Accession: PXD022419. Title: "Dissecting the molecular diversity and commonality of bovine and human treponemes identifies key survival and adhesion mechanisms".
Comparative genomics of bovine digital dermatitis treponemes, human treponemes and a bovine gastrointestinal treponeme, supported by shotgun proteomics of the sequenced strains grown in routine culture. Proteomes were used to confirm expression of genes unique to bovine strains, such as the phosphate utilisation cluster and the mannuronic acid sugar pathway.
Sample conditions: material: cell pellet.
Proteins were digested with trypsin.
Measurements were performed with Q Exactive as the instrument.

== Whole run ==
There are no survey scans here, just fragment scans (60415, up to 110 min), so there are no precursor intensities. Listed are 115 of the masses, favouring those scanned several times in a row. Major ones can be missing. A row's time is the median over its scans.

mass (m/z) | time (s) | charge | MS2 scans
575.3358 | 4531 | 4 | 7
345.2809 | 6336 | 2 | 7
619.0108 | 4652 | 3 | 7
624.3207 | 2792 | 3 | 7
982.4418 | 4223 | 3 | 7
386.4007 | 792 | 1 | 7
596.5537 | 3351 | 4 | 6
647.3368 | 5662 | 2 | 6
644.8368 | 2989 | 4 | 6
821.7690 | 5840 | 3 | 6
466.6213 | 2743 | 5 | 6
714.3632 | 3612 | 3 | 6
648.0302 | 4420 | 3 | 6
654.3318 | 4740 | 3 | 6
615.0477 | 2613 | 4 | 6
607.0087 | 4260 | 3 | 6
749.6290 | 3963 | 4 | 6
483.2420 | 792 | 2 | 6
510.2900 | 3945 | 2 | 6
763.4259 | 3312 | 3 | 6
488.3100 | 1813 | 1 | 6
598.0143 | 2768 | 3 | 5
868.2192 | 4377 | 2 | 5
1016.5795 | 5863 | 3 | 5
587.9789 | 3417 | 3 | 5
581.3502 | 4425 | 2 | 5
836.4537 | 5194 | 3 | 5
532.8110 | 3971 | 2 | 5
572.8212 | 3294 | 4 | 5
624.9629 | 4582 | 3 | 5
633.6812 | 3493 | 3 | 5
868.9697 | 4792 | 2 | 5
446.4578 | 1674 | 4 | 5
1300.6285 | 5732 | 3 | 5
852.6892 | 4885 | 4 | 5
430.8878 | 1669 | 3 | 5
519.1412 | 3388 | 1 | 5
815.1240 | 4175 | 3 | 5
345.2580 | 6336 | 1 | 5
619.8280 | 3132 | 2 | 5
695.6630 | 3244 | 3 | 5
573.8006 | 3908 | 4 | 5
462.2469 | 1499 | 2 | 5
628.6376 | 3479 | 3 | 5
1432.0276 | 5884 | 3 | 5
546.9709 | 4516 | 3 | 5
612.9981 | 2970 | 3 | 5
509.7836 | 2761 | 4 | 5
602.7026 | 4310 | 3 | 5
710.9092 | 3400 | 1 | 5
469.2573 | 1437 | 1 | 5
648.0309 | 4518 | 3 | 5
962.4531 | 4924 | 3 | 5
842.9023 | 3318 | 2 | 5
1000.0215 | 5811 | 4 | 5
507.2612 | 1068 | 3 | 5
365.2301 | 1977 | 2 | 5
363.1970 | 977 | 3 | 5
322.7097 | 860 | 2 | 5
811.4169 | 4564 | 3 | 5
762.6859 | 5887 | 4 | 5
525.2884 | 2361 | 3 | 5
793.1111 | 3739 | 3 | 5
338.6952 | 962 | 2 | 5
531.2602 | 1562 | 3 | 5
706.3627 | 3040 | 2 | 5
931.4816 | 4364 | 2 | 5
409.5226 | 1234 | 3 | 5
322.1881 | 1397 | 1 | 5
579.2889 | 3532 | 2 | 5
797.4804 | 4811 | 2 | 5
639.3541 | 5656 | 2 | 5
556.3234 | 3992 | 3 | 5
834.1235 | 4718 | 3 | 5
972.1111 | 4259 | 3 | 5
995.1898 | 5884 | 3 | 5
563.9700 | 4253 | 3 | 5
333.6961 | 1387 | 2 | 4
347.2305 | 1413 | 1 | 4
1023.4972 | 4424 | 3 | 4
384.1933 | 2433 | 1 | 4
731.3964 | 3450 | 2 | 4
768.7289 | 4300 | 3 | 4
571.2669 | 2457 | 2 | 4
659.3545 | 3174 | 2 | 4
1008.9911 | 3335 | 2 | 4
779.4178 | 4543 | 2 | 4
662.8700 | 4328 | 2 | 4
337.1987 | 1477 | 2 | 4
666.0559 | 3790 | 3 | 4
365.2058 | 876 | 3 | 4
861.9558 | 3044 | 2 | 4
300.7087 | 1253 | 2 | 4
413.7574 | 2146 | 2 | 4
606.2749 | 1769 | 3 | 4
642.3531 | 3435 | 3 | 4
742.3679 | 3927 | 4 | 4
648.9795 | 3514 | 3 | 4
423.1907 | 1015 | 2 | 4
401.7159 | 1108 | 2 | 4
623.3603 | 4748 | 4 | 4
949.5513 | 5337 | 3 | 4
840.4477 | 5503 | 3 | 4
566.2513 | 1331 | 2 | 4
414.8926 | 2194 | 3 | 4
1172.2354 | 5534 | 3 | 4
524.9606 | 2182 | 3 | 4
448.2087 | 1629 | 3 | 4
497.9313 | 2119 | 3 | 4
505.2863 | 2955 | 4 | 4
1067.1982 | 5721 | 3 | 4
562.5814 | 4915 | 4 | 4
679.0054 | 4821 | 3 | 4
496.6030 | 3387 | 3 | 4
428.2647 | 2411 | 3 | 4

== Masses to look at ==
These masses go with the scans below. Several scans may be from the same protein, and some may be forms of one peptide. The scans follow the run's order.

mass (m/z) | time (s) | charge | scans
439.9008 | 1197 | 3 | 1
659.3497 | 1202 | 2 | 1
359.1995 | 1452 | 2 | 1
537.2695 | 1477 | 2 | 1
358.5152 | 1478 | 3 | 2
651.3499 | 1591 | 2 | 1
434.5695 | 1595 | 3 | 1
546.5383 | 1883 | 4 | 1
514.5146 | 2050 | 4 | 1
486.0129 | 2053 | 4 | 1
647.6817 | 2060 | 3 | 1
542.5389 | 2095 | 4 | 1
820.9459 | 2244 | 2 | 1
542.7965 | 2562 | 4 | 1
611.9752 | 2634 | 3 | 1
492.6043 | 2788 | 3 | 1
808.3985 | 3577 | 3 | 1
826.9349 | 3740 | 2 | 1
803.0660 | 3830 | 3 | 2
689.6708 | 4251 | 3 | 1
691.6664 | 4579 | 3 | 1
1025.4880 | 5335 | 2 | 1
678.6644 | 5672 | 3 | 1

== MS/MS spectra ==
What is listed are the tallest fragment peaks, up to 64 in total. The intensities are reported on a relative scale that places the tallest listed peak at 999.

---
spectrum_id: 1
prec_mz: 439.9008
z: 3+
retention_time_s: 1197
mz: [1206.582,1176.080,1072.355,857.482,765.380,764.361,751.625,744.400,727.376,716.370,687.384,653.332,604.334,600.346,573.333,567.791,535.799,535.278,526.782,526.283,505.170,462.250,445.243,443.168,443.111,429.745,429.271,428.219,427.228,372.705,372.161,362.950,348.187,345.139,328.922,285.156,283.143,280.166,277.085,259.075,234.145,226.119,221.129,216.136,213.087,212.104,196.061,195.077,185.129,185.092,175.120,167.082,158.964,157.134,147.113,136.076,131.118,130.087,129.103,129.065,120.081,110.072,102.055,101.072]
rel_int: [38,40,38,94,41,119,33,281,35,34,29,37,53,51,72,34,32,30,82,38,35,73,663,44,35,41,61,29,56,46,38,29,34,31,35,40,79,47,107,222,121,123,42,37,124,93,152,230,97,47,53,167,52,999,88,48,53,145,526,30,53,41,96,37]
Candidate: AIEM[+15.9949]LGNKPNSK [99%]
Labelled peaks: 102.055 imm. E, 129.103 y1-H2O, 130.087 y1-NH3, 147.113 y1, 157.134 a2, 185.129 b2, 212.104 int PN, 216.136 y2-H2O, 234.145 y2, 259.075 int EM[+15.9949]-H2O, 277.085 int EM[+15.9949], 285.156 int LGN, 348.187 y3, 372.705 y7++, 427.228 y4-H2O, 428.219 y4-NH3, 445.243 y4, 573.333 y5, 687.384 y6, 727.376 y7-NH3, 744.400 y7, 857.482 y8

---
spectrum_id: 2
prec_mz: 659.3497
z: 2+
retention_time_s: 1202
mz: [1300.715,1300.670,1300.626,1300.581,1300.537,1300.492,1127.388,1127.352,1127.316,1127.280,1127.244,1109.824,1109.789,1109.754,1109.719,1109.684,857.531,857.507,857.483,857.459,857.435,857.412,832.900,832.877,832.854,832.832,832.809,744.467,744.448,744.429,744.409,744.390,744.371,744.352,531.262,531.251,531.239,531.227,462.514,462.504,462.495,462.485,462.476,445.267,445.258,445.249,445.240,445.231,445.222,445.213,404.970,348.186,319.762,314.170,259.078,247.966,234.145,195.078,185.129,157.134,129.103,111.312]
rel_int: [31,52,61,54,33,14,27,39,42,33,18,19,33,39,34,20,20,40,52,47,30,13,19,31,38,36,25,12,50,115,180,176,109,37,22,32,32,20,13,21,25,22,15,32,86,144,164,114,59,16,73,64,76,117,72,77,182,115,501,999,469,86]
The same neutral mass as scan 1, in a different charge state and at about the same time. Shared peaks include that scan's b2, y2, y3, y4 and y8.
Candidate: AIEM[+15.9949]LGNKPNSK [99%]
Labelled peaks: 129.103 y1-H2O, 157.134 a2, 185.129 b2, 234.145 y2, 314.170 b3, 348.186 y3, 445.240 y4, 857.483 y8

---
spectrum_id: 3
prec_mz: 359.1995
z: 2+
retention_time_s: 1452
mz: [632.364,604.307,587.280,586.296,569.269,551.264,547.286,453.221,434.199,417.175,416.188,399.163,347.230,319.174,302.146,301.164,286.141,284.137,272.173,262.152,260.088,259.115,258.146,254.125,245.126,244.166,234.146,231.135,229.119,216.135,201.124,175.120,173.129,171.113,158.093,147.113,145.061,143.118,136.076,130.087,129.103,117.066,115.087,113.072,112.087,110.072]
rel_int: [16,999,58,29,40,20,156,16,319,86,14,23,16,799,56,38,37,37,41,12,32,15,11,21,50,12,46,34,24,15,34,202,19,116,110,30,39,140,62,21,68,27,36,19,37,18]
Candidate: IGIDGSR [99%]
Labelled peaks: 112.087 imm. R-NH3, 117.066 int GS-CO, 143.118 a2, 145.061 int GS, 158.093 y1-NH3, 171.113 b2, 175.120 y1, 201.124 int ID-CO, 229.119 int ID, 245.126 y2-NH3, 260.088 int DGS, 262.152 y2, 286.141 int GID, 301.164 y3-H2O, 302.146 y3-NH3, 319.174 y3, 416.188 y4-H2O, 417.175 y4-NH3, 434.199 y4, 547.286 y5, 586.296 y6-H2O, 587.280 y6-NH3, 604.307 y6

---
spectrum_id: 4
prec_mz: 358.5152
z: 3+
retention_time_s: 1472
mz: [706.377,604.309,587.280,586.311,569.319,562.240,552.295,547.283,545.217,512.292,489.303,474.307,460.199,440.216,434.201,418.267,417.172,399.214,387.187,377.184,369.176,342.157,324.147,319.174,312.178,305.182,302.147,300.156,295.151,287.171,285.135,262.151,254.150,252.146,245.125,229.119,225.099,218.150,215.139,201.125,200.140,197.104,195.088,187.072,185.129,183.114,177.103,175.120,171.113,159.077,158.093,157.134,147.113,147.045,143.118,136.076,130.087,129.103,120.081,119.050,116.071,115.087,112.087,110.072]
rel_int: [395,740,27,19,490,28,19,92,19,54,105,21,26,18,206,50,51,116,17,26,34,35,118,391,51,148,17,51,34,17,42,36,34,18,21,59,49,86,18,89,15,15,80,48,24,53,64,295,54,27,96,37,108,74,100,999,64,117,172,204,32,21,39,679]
Candidate: YGFHGISHR [99%]
Labelled peaks: 110.072 imm. H, 112.087 imm. R-NH3, 120.081 imm. F, 136.076 imm. Y, 158.093 y1-NH3, 175.120 y1, 183.114 int IS-H2O, 195.088 int HG, 197.104 int SH-CO, 201.125 int IS, 225.099 int SH, 285.135 int FH, 295.151 y2-NH3, 312.178 y2, 342.157 int GFH, 399.214 y3, 512.292 y4, 552.295 y5-NH3, 562.240 b5, 569.319 y5, 706.377 y6
Probable co-eluting peptide: IGIDGSR, charge 2, m/z 359.20; its peaks: 171.113 b2, 262.151 y2, 319.174 y3, 434.201 y4, 547.283 y5, 604.309 y6

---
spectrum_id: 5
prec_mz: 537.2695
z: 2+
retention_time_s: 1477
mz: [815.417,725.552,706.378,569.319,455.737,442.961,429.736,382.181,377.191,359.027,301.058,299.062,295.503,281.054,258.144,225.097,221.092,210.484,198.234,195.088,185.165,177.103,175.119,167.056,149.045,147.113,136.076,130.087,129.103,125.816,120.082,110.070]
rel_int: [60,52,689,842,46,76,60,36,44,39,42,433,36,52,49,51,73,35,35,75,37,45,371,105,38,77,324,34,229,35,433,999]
Same neutral mass as scan 4, in a different charge state and at about the same time. The peaks in common include scan 4's y1, y5 and y6.
Candidate: YGFHGISHR [95%]
Labelled peaks: 110.070 imm. H, 120.082 imm. F, 136.076 imm. Y, 175.119 y1, 195.088 int HG, 221.092 b2, 225.097 int SH, 258.144 int GIS, 382.181 y3-NH3, 455.737 y8++, 569.319 y5, 706.378 y6

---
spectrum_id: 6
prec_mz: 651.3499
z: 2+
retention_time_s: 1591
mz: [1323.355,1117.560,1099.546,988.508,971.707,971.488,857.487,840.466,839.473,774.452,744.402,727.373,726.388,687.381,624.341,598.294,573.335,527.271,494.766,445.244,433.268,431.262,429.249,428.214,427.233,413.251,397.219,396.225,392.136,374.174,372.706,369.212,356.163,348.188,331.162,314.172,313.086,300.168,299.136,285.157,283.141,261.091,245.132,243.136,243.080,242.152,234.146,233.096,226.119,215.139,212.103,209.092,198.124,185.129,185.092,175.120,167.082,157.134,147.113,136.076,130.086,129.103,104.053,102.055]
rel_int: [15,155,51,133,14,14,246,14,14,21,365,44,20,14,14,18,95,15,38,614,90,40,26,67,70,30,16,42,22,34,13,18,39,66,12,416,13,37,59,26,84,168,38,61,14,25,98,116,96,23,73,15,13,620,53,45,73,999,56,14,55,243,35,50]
Against scan 1, this peptide measures about 16.00 Da lighter. Shared peaks include that scan's y2, y3, y4, y5, y6, y7, y7++ and y8.
Candidate: AIEMLGNKPNSK [99%]
Labelled peaks: 102.055 imm. E, 104.053 imm. M, 129.103 y1-H2O, 130.086 y1-NH3, 147.113 y1, 157.134 a2, 185.129 b2, 212.103 int PN, 215.139 int IE-CO, 233.096 int EM-CO, 234.146 y2, 243.080 int EM-H2O, 243.136 int IE, 245.132 int ML, 261.091 int EM, 285.157 int LGN, 299.136 int PNS, 300.168 int GNK, 314.172 b3, 331.162 y3-NH3, 348.188 y3, 356.163 int IEM-H2O, 372.706 y7++, 374.174 int IEM, 397.219 int GNKP, 413.251 int LGNK, 427.233 y4-H2O, 428.214 y4-NH3, 429.249 y8++, 445.244 y4, 494.766 y9++, 573.335 y5, 687.381 y6, 726.388 y7-H2O, 727.373 y7-NH3, 744.402 y7, 839.473 y8-H2O, 840.466 y8-NH3, 857.487 y8, 1099.546 y10-H2O, 1117.560 y10

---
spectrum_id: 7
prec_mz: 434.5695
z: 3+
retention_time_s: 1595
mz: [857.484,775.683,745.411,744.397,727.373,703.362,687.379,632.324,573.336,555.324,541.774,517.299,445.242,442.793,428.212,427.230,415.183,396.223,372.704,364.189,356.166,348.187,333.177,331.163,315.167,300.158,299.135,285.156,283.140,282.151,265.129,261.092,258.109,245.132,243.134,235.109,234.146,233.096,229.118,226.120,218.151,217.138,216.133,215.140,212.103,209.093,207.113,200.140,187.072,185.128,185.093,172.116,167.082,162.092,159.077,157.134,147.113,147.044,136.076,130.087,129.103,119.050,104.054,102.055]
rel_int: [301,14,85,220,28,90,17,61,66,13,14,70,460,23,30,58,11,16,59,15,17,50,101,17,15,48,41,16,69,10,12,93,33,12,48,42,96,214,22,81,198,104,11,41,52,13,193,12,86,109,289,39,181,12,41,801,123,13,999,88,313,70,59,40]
Same neutral mass as scan 6, in a different charge state and at about the same time. Shared peaks include scan 6's y2, y3, y4, y5, y6, y7, y7++ and y8.
Candidate: AIEMLGNKPNSK [99%]
Labelled peaks: 102.055 imm. E, 104.054 imm. M, 129.103 y1-H2O, 130.087 y1-NH3, 147.113 y1, 157.134 a2, 185.128 b2, 216.133 y2-H2O, 234.146 y2, 285.156 int LGN, 299.135 int PNS, 331.163 y3-NH3, 348.187 y3, 364.189 y7-NH3++, 372.704 y7++, 427.230 y4-H2O, 428.212 y4-NH3, 445.242 y4, 555.324 y5-H2O, 573.336 y5, 687.379 y6, 727.373 y7-NH3, 744.397 y7, 857.484 y8
Probable co-eluting peptide: YADALDAK, charge 2, m/z 433.72; its peaks: 218.151 y2, 235.109 b2, 333.177 y3, 517.299 y5, 632.324 y6, 703.362 y7

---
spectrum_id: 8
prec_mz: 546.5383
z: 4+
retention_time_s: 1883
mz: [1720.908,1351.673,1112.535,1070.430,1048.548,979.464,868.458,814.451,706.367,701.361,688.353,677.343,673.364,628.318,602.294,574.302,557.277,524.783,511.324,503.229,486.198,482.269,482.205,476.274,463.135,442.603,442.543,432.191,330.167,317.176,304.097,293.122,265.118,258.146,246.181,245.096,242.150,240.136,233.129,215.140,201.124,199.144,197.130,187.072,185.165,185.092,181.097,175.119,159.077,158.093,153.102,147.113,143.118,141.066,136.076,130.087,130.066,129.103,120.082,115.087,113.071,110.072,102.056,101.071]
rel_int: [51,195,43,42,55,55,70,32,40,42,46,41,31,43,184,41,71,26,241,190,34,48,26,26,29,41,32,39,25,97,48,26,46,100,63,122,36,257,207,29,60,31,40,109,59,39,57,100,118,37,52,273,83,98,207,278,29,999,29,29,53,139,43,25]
Candidate: KGMDAVVIEKPM[+15.9949]PDHTTAVK [90%]
Labelled peaks: 102.056 imm. E, 110.072 imm. H, 129.103 y1-H2O, 130.087 y1-NH3, 147.113 y1, 201.124 y4-NH3++, 246.181 y2, 304.097 int GMD, 432.191 b4, 486.198 b5-NH3, 503.229 b5, 574.302 a6, 602.294 b6, 701.361 b7, 814.451 b8, 868.458 y8, 1048.548 y10-CH4SO, 1112.535 y10, 1351.673 y12-H2O

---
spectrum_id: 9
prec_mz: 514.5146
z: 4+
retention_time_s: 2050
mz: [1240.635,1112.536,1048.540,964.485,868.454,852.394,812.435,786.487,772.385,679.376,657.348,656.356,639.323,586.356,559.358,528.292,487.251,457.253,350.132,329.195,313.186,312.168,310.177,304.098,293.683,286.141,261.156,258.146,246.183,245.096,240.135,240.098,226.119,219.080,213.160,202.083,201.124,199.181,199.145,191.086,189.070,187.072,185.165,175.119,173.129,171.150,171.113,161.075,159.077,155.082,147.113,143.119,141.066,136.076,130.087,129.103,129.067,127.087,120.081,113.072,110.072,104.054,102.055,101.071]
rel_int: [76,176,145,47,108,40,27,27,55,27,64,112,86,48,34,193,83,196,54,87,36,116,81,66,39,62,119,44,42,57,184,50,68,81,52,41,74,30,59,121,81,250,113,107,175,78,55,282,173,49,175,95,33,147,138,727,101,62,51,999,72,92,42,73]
Against scan 8, this peptide measures about 128.09 Da lighter. Shared peaks include that scan's y1, y2, y8 and y10. Moved by the same mass: scan 8's b4 to 304.098 (b3 here).
Candidate: GMDAVVIEKPM[+15.9949]PDHTTAVK [90%]
Labelled peaks: 102.055 imm. E, 104.054 imm. M, 110.072 imm. H, 129.103 y1-H2O, 130.087 y1-NH3, 147.113 y1, 161.075 a2, 189.070 b2, 201.124 y4-NH3++, 246.183 y2, 304.098 b3, 868.454 y8, 1048.540 y10-CH4SO, 1112.536 y10, 1240.635 y11
Probable co-eluting peptide: TVSNVGAVGVQAGAPGR, charge 3, m/z 513.95; its peaks: 175.119 y1, 329.195 y3, 457.253 y5, 528.292 y6, 812.435 y9

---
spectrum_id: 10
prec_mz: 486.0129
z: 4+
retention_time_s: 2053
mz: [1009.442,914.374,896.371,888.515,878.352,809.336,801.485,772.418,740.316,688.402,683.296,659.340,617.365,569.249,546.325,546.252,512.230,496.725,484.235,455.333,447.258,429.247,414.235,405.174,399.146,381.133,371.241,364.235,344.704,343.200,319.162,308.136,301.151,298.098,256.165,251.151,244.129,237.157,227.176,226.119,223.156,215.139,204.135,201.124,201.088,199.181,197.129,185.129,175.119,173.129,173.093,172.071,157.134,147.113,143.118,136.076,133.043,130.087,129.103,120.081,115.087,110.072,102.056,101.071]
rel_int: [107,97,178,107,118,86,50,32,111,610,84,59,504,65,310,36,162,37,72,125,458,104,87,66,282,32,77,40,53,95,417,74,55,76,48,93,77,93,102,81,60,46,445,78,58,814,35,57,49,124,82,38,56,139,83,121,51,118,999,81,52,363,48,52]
Candidate: IITC[+57.0215]HLGNGSSLAAVKDGK [99%]
Labelled peaks: 110.072 imm. H, 129.103 y1-H2O, 130.087 y1-NH3, 133.043 imm. C(cam), 147.113 y1, 157.134 int LA-CO, 172.071 int GN, 173.129 int SL-CO, 185.129 int LA, 197.129 int IT-H2O, 199.181 a2, 201.124 int SL, 204.135 y2, 215.139 int IT, 223.156 int HL-CO, 227.176 b2, 244.129 int KD, 251.151 int HL, 256.165 int LAA, 298.098 int C[+57.0215]H, 301.151 y3-H2O, 319.162 y3, 343.200 int VKD, 344.704 y7++, 381.133 int TC[+57.0215]H-H2O, 399.146 int TC[+57.0215]H, 414.235 int AVKD, 429.247 y4-H2O, 447.258 y4, 512.230 int ITC[+57.0215]H, 546.325 y5, 617.365 y6, 688.402 y7, 801.485 y8, 888.515 y9

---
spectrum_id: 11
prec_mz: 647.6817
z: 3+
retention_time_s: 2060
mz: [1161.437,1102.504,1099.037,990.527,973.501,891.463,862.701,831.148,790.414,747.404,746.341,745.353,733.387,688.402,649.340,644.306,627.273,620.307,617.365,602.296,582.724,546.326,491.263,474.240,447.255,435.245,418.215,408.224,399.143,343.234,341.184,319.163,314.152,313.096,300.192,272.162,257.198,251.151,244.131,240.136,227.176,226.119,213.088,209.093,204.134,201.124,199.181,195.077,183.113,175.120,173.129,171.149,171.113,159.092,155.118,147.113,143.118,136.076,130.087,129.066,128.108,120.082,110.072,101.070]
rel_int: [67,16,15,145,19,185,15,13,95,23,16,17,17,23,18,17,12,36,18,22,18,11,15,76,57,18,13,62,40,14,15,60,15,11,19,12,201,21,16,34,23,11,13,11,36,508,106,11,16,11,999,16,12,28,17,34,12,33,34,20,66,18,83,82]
Same neutral mass as scan 10, in a different charge state and at about the same time. Recurring here: scan 10's b2, y1, y2, y3, y4, y5, y6 and y7.
Candidate: IITC[+57.0215]HLGNGSSLAAVKDGK [90%]
Labelled peaks: 110.072 imm. H, 130.087 y1-NH3, 147.113 y1, 199.181 a2, 204.134 y2, 227.176 b2, 319.163 y3, 447.255 y4, 546.326 y5, 617.365 y6, 688.402 y7, 891.463 b8-H2O

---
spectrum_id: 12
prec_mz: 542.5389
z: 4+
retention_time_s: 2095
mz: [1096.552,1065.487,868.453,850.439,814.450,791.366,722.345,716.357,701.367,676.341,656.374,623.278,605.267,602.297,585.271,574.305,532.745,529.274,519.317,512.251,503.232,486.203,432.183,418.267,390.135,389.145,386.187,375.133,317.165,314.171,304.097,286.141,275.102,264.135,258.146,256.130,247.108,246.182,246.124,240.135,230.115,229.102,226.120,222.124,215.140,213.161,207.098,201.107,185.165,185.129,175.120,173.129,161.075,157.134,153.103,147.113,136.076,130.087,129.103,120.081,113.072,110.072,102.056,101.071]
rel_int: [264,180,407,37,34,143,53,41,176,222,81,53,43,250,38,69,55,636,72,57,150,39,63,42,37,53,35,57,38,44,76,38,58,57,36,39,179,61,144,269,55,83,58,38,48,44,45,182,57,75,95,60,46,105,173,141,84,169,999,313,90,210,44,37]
Against scan 8, the neutral mass is about 16.00 Da lighter. Recurring here: that scan's b5, b6, b7, b8, y1, y2 and y8. Shifted by that mass: scan 8's y10 to 1096.552.
Candidate: KGMDAVVIEKPMPDHTTAVK [99%]
Labelled peaks: 102.056 imm. E, 110.072 imm. H, 129.103 y1-H2O, 130.087 y1-NH3, 147.113 y1, 246.182 y2, 286.141 int DAV, 304.097 int GMD, 317.165 b3, 375.133 int GMDA, 418.267 y4, 486.203 b5-NH3, 503.232 b5, 519.317 y5, 574.305 a6, 585.271 b6-NH3, 602.297 b6, 623.278 int PDHTTA, 656.374 y6, 701.367 b7, 814.450 b8, 850.439 y8-H2O, 868.453 y8, 1096.552 y10

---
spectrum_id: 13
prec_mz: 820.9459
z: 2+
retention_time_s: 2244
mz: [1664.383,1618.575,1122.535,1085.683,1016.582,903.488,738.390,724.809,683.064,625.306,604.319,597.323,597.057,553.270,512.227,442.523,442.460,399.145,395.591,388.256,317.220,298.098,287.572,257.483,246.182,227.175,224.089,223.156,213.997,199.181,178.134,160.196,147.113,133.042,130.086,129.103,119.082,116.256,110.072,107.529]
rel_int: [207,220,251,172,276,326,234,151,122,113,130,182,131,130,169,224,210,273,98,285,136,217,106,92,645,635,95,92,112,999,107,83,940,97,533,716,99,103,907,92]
Relative to scan 10, this peptide measures about 300.15 Da lighter. Recurring here: scan 10's b2 and y1. Moved by the same mass: scan 10's y5 to 246.182 (y2 here), y6 to 317.220 (y3 here), y7 to 388.256 (y4 here).
Candidate: IITC[+57.0215]HLGNGSSLAAVK [90%]
Labelled peaks: 110.072 imm. H, 129.103 y1-H2O, 130.086 y1-NH3, 133.042 imm. C(cam), 147.113 y1, 199.181 a2, 227.175 b2, 246.182 y2, 298.098 int C[+57.0215]H, 317.220 y3, 388.256 y4, 399.145 int TC[+57.0215]H, 512.227 int ITC[+57.0215]H, 597.323 a5, 625.306 b5, 738.390 b6, 903.488 y10, 1016.582 y11, 1122.535 b11-H2O

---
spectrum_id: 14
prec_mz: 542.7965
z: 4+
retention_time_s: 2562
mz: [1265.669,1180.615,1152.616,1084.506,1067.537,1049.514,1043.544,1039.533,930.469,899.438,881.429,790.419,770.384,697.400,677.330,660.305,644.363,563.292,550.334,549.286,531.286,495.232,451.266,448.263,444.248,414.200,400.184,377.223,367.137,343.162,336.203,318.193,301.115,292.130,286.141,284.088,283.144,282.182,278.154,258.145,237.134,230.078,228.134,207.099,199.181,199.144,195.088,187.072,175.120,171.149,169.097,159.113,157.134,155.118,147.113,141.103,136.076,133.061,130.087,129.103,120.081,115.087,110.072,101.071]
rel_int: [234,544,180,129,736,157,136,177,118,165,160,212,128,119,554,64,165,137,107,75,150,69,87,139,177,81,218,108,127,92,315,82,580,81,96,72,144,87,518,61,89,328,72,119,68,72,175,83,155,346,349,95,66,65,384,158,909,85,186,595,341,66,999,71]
Candidate: VVHGGDKFKEPAIINDAVMK [99%]
Labelled peaks: 110.072 imm. H, 120.081 imm. F, 129.103 y1-H2O, 130.087 y1-NH3, 147.113 y1, 171.149 a2, 199.144 b2, 230.078 int GGD, 278.154 y2, 282.182 int PAI, 283.144 b6++, 286.141 int DAV, 301.115 int NDA, 318.193 b3-H2O, 336.203 b3, 343.162 int IND, 367.137 int HGGD, 377.223 y3, 400.184 int NDAV, 414.200 int INDA, 448.263 y4, 549.286 b10++, 563.292 y5, 660.305 y6-NH3, 677.330 y6, 790.419 y7, 1265.669 b12

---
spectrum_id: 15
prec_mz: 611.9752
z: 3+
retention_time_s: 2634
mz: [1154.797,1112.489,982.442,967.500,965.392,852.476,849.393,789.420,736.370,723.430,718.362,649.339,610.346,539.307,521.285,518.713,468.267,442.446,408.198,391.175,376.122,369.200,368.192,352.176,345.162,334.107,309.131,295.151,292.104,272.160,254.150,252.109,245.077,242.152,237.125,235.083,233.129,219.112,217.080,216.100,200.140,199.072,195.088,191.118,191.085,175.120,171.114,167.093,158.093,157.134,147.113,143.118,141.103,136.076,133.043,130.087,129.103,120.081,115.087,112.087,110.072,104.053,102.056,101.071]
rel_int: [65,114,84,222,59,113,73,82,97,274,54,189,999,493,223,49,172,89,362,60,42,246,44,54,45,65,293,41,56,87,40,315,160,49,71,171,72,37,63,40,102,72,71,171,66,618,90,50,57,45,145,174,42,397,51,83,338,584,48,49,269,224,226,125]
Candidate: NHGVIQSMDEIAAVGHR [99%]
Labelled peaks: 101.071 imm. Q, 102.056 imm. E, 104.053 imm. M, 110.072 imm. H, 112.087 imm. R-NH3, 143.118 int AV-CO, 158.093 y1-NH3, 167.093 int HG-CO, 171.114 int AV, 175.120 y1, 195.088 int HG, 216.100 int QS, 217.080 int DE-CO, 235.083 b2-NH3, 242.152 int IQ, 245.077 int DE, 252.109 b2, 292.104 b3-NH3, 295.151 y2-NH3, 309.131 b3, 334.107 int SMD, 352.176 y3-NH3, 369.200 y3, 391.175 b4-NH3, 408.198 b4, 468.267 y4, 521.285 b5, 539.307 y5, 610.346 y6, 649.339 b6, 718.362 b7-H2O, 723.430 y7, 736.370 b7, 849.393 b8-H2O, 852.476 y8, 967.500 y9, 982.442 b9

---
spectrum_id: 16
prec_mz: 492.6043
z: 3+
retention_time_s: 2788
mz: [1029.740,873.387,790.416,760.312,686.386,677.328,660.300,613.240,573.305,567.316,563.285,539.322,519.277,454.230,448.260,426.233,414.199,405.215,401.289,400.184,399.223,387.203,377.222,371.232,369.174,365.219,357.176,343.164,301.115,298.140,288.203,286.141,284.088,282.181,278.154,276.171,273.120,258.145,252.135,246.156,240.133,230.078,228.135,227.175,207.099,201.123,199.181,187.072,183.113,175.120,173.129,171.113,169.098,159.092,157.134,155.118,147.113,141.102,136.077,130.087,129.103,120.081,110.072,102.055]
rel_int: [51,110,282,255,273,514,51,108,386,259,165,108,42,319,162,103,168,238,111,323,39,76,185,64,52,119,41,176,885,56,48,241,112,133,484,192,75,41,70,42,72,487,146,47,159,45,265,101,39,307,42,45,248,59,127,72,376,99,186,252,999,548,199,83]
Against scan 14, this peptide measures about 692.37 Da lighter. The peaks in common include scan 14's y1, y2, y3, y4, y5, y6 and y7. Shifted by that mass: scan 14's b12 to 573.305 (b5 here).
Candidate: FKEPAIINDAVMK [99%]
Labelled peaks: 102.055 imm. E, 120.081 imm. F, 129.103 y1-H2O, 130.087 y1-NH3, 147.113 y1, 276.171 b2, 278.154 y2, 282.181 int PAI, 286.141 int DAV, 298.140 int EPA, 301.115 int NDA, 343.164 int IND, 377.222 y3, 387.203 b3-H2O, 400.184 int NDAV, 405.215 b3, 414.199 int INDA, 426.233 int KEPA, 448.260 y4, 563.285 y5, 573.305 b5, 660.300 y6-NH3, 677.328 y6, 686.386 b6, 790.416 y7

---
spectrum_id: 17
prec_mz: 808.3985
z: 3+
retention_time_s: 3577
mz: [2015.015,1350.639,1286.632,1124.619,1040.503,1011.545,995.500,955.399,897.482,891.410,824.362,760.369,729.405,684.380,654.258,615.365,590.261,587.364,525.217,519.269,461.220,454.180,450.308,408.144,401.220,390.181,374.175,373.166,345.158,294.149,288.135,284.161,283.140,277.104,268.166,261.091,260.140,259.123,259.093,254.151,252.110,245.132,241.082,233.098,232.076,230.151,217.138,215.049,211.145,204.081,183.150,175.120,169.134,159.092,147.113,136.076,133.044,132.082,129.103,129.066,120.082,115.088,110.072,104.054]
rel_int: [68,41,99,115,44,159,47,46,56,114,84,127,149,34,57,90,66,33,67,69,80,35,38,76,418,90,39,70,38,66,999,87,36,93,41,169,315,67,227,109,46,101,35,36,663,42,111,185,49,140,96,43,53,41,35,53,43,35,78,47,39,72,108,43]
Candidate: AC[+57.0215]IPLGPLHNPANIMGIEAC[+57.0215]M[+15.9949]K [90%]
Labelled peaks: 104.054 imm. M, 110.072 imm. H, 129.103 y1-H2O, 133.044 imm. C(cam), 147.113 y1, 204.081 a2, 230.151 y2-CH4SO, 232.076 b2, 268.166 int PLG, 283.140 int NPA, 294.149 y2, 345.158 b3, 390.181 y3-CH4SO, 454.180 y3, 461.220 y4-CH4SO, 525.217 y4, 590.261 y5-CH4SO, 615.365 int PLGPLH, 654.258 y5, 760.369 y7-CH4SO, 824.362 y7, 891.410 y8-CH4SO, 955.399 y8, 1286.632 y12-CH4SO, 1350.639 y12, 2015.015 y19-CH4SO

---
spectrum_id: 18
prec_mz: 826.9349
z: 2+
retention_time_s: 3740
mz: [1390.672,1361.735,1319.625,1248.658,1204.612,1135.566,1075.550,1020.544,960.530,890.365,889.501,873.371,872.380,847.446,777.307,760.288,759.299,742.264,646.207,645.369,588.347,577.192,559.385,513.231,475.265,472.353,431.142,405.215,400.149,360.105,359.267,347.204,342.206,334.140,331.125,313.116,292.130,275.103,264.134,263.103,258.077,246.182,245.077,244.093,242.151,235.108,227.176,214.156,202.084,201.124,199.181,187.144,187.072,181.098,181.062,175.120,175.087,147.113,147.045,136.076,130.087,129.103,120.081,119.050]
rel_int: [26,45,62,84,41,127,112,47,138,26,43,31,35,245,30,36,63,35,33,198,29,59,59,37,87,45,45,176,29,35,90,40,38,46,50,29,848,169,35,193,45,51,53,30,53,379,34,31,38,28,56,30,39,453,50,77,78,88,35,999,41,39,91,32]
Candidate: YQLIDMSNESILVK [99%]
Labelled peaks: 129.103 y1-H2O, 130.087 y1-NH3, 136.076 imm. Y, 147.113 y1, 199.181 int LI-CO, 201.124 int SI, 202.084 int SN, 214.156 int QL-CO, 227.176 int LI, 242.151 int QL, 244.093 int NE, 246.182 y2, 264.134 a2, 275.103 b2-NH3, 292.130 b2, 313.116 int SNE-H2O, 331.125 int SNE, 342.206 int LID, 359.267 y3, 405.215 b3, 472.353 y4, 559.385 y5, 889.501 y8, 1020.544 y9, 1135.566 y10, 1248.658 y11, 1361.735 y12, 1390.672 b12-NH3

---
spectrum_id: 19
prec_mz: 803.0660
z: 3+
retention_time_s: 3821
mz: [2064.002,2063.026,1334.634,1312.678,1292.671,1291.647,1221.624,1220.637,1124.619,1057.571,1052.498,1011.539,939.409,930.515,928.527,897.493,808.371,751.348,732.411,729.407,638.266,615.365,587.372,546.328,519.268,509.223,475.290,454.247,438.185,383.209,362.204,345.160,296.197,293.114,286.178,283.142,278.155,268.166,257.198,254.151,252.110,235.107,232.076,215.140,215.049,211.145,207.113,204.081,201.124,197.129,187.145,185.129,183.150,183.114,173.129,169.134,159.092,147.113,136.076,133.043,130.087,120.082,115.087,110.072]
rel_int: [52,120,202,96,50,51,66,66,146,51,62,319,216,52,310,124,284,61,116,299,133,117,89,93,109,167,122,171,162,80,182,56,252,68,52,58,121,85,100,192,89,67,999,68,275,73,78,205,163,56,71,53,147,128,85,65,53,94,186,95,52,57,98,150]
Against scan 17, the neutral mass is about 16.00 Da lighter. Shared peaks include that scan's b2, b3 and y1. Shifted by that mass: that scan's y2 to 278.155, y3 to 438.185, y4 to 509.223, y5 to 638.266, y7 to 808.371.
Candidate: AC[+57.0215]IPLGPLHNPANIMGIEAC[+57.0215]MK [99%]
Labelled peaks: 110.072 imm. H, 130.087 y1-NH3, 133.043 imm. C(cam), 147.113 y1, 204.081 a2, 232.076 b2, 268.166 int PLG, 278.155 y2, 283.142 int NPA, 345.160 b3, 438.185 y3, 509.223 y4, 615.365 int PLGPLH, 638.266 y5, 751.348 y6, 808.371 y7, 939.409 y8, 1052.498 y9, 1334.634 y12, 2063.026 y19
Probable co-eluting peptide: VTIAYEPVWAIGTGK, charge 2, m/z 802.94; its peaks: 201.124 b2, 362.204 y4, 475.290 y5, 546.328 y6, 732.411 y7, 928.527 y9, 1057.571 y10, 1220.637 y11

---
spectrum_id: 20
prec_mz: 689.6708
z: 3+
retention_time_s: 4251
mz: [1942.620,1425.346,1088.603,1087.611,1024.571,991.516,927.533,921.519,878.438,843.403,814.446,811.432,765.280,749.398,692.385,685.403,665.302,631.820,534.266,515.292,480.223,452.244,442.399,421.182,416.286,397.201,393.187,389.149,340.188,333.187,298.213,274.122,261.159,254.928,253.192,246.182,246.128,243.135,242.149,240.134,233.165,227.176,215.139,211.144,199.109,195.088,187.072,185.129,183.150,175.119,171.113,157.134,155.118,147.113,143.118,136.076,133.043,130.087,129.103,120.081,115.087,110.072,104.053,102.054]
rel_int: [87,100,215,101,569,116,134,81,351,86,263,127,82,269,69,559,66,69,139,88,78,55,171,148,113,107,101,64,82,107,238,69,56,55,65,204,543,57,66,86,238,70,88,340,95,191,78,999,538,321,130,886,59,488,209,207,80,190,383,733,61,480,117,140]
Candidate: C[+57.0215]IDTSMGLTPLEGLVM[+15.9949]GTR [99%]
Labelled peaks: 102.054 imm. E, 104.053 imm. M, 133.043 a1, 175.119 y1, 246.128 a2, 274.122 b2, 333.187 y3, 389.149 b3, 480.223 y4, 515.292 y5-CH4SO, 749.398 y7, 765.280 b7, 814.446 y8-CH4SO, 878.438 y8, 991.516 y9, 1024.571 y10-CH4SO

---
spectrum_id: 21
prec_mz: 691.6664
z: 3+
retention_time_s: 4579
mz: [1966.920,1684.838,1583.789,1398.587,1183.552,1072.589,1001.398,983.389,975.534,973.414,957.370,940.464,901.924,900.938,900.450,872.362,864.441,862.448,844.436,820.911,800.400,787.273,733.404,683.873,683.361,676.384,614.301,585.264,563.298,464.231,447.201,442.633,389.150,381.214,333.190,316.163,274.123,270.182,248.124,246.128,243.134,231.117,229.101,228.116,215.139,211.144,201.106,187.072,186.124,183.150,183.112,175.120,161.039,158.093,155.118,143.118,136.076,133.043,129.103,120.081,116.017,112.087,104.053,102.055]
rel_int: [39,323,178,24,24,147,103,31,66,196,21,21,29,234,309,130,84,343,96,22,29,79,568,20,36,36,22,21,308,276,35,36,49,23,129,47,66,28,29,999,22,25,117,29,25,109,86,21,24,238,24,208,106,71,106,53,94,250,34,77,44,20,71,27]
Candidate: no peptide assigned

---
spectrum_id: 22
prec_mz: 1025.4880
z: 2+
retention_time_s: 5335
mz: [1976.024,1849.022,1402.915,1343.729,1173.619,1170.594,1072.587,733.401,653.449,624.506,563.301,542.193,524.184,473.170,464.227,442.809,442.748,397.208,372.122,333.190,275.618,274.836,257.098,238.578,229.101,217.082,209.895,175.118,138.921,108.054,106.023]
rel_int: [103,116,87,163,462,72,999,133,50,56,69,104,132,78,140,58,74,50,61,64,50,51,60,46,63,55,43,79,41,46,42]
Against scan 20, this peptide measures about 17.03 Da lighter. The peaks in common include that scan's y1 and y3. Moved by the same mass: that scan's b2 to 257.098, b3 to 372.122.
Candidate: C[+39.9949]IDTSM[+15.9949]GLTPLEGLVMGTR [75%]
Labelled peaks: 175.118 y1, 217.082 int DT, 229.101 a2, 257.098 b2, 333.190 y3, 372.122 b3, 397.208 int PLEG, 464.227 y4, 473.170 b4, 542.193 b5-H2O, 563.301 y5, 733.401 y7, 1072.587 y10, 1173.619 y11, 1343.729 y13

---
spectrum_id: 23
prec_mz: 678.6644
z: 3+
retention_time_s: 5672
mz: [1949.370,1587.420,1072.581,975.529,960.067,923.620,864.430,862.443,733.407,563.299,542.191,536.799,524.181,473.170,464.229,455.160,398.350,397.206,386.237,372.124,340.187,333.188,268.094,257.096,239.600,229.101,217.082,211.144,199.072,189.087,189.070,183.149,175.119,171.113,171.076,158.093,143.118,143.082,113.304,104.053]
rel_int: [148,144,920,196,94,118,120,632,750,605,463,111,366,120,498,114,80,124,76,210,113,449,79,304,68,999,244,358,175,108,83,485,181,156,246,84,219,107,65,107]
Candidate: C[+39.9949]IDTSMGLTPLEGLVMGTR [75%]
Labelled peaks: 104.053 imm. M, 143.118 int GL-CO, 158.093 y1-NH3, 171.076 int TS-H2O, 171.113 int GL, 175.119 y1, 183.149 int PL-CO, 189.070 int MG, 189.087 int TS, 199.072 int DT-H2O, 211.144 int PL, 217.082 int DT, 229.101 a2, 257.096 b2, 333.188 y3, 340.187 int PLE, 372.124 b3, 397.206 int PLEG, 455.160 b4-H2O, 464.229 y4, 473.170 b4, 536.799 y10++, 542.191 b5-H2O, 563.299 y5, 733.407 y7, 862.443 y8, 975.529 y9, 1072.581 y10

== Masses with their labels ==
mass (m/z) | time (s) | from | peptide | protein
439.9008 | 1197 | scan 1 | AIEM[+15.9949]LGNKPNSK | ackA
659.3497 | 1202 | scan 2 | AIEM[+15.9949]LGNKPNSK | ackA
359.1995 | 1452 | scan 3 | IGIDGSR | ackA
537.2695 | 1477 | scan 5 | YGFHGISHR | ackA
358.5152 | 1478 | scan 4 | YGFHGISHR | ackA
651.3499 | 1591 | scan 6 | AIEMLGNKPNSK | ackA
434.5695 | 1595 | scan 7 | AIEMLGNKPNSK | ackA
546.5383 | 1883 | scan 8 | KGMDAVVIEKPM[+15.9949]PDHTTAVK | ackA
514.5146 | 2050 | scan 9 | GMDAVVIEKPM[+15.9949]PDHTTAVK | ackA
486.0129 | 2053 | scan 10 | IITC[+57.0215]HLGNGSSLAAVKDGK | ackA
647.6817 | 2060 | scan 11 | IITC[+57.0215]HLGNGSSLAAVKDGK | ackA
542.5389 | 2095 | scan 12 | KGMDAVVIEKPMPDHTTAVK | ackA
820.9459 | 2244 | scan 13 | IITC[+57.0215]HLGNGSSLAAVK | ackA
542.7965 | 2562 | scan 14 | VVHGGDKFKEPAIINDAVMK | ackA
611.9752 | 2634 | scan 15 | NHGVIQSMDEIAAVGHR | ackA
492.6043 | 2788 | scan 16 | FKEPAIINDAVMK | ackA
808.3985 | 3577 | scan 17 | AC[+57.0215]IPLGPLHNPANIMGIEAC[+57.0215]M[+15.9949]K | ackA
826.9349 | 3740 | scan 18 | YQLIDMSNESILVK | ackA
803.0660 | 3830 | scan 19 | AC[+57.0215]IPLGPLHNPANIMGIEAC[+57.0215]MK | ackA
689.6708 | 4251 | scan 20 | C[+57.0215]IDTSMGLTPLEGLVM[+15.9949]GTR | ackA
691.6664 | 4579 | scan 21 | no label | -
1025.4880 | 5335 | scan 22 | C[+39.9949]IDTSM[+15.9949]GLTPLEGLVMGTR (uncertain) | ackA, if the peptide is right
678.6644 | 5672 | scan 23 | C[+39.9949]IDTSMGLTPLEGLVMGTR (uncertain) | ackA, if the peptide is right

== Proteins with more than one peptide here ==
- Scans 1, 2, 3, 4, 5, 6, 7, 8, 9, 10, 11, 12, 13, 14, 15, 16, 17, 18, 19 and 20: 13 peptides of Acetate kinase (ackA, A0A0B7H073, Treponema phagedenis). These scans cover residues 15-28, 34-40, 46-65, 75-111, 115-136, 177-185 and 191-240 of its 396 residues. Scans 22 and 23 may belong here too.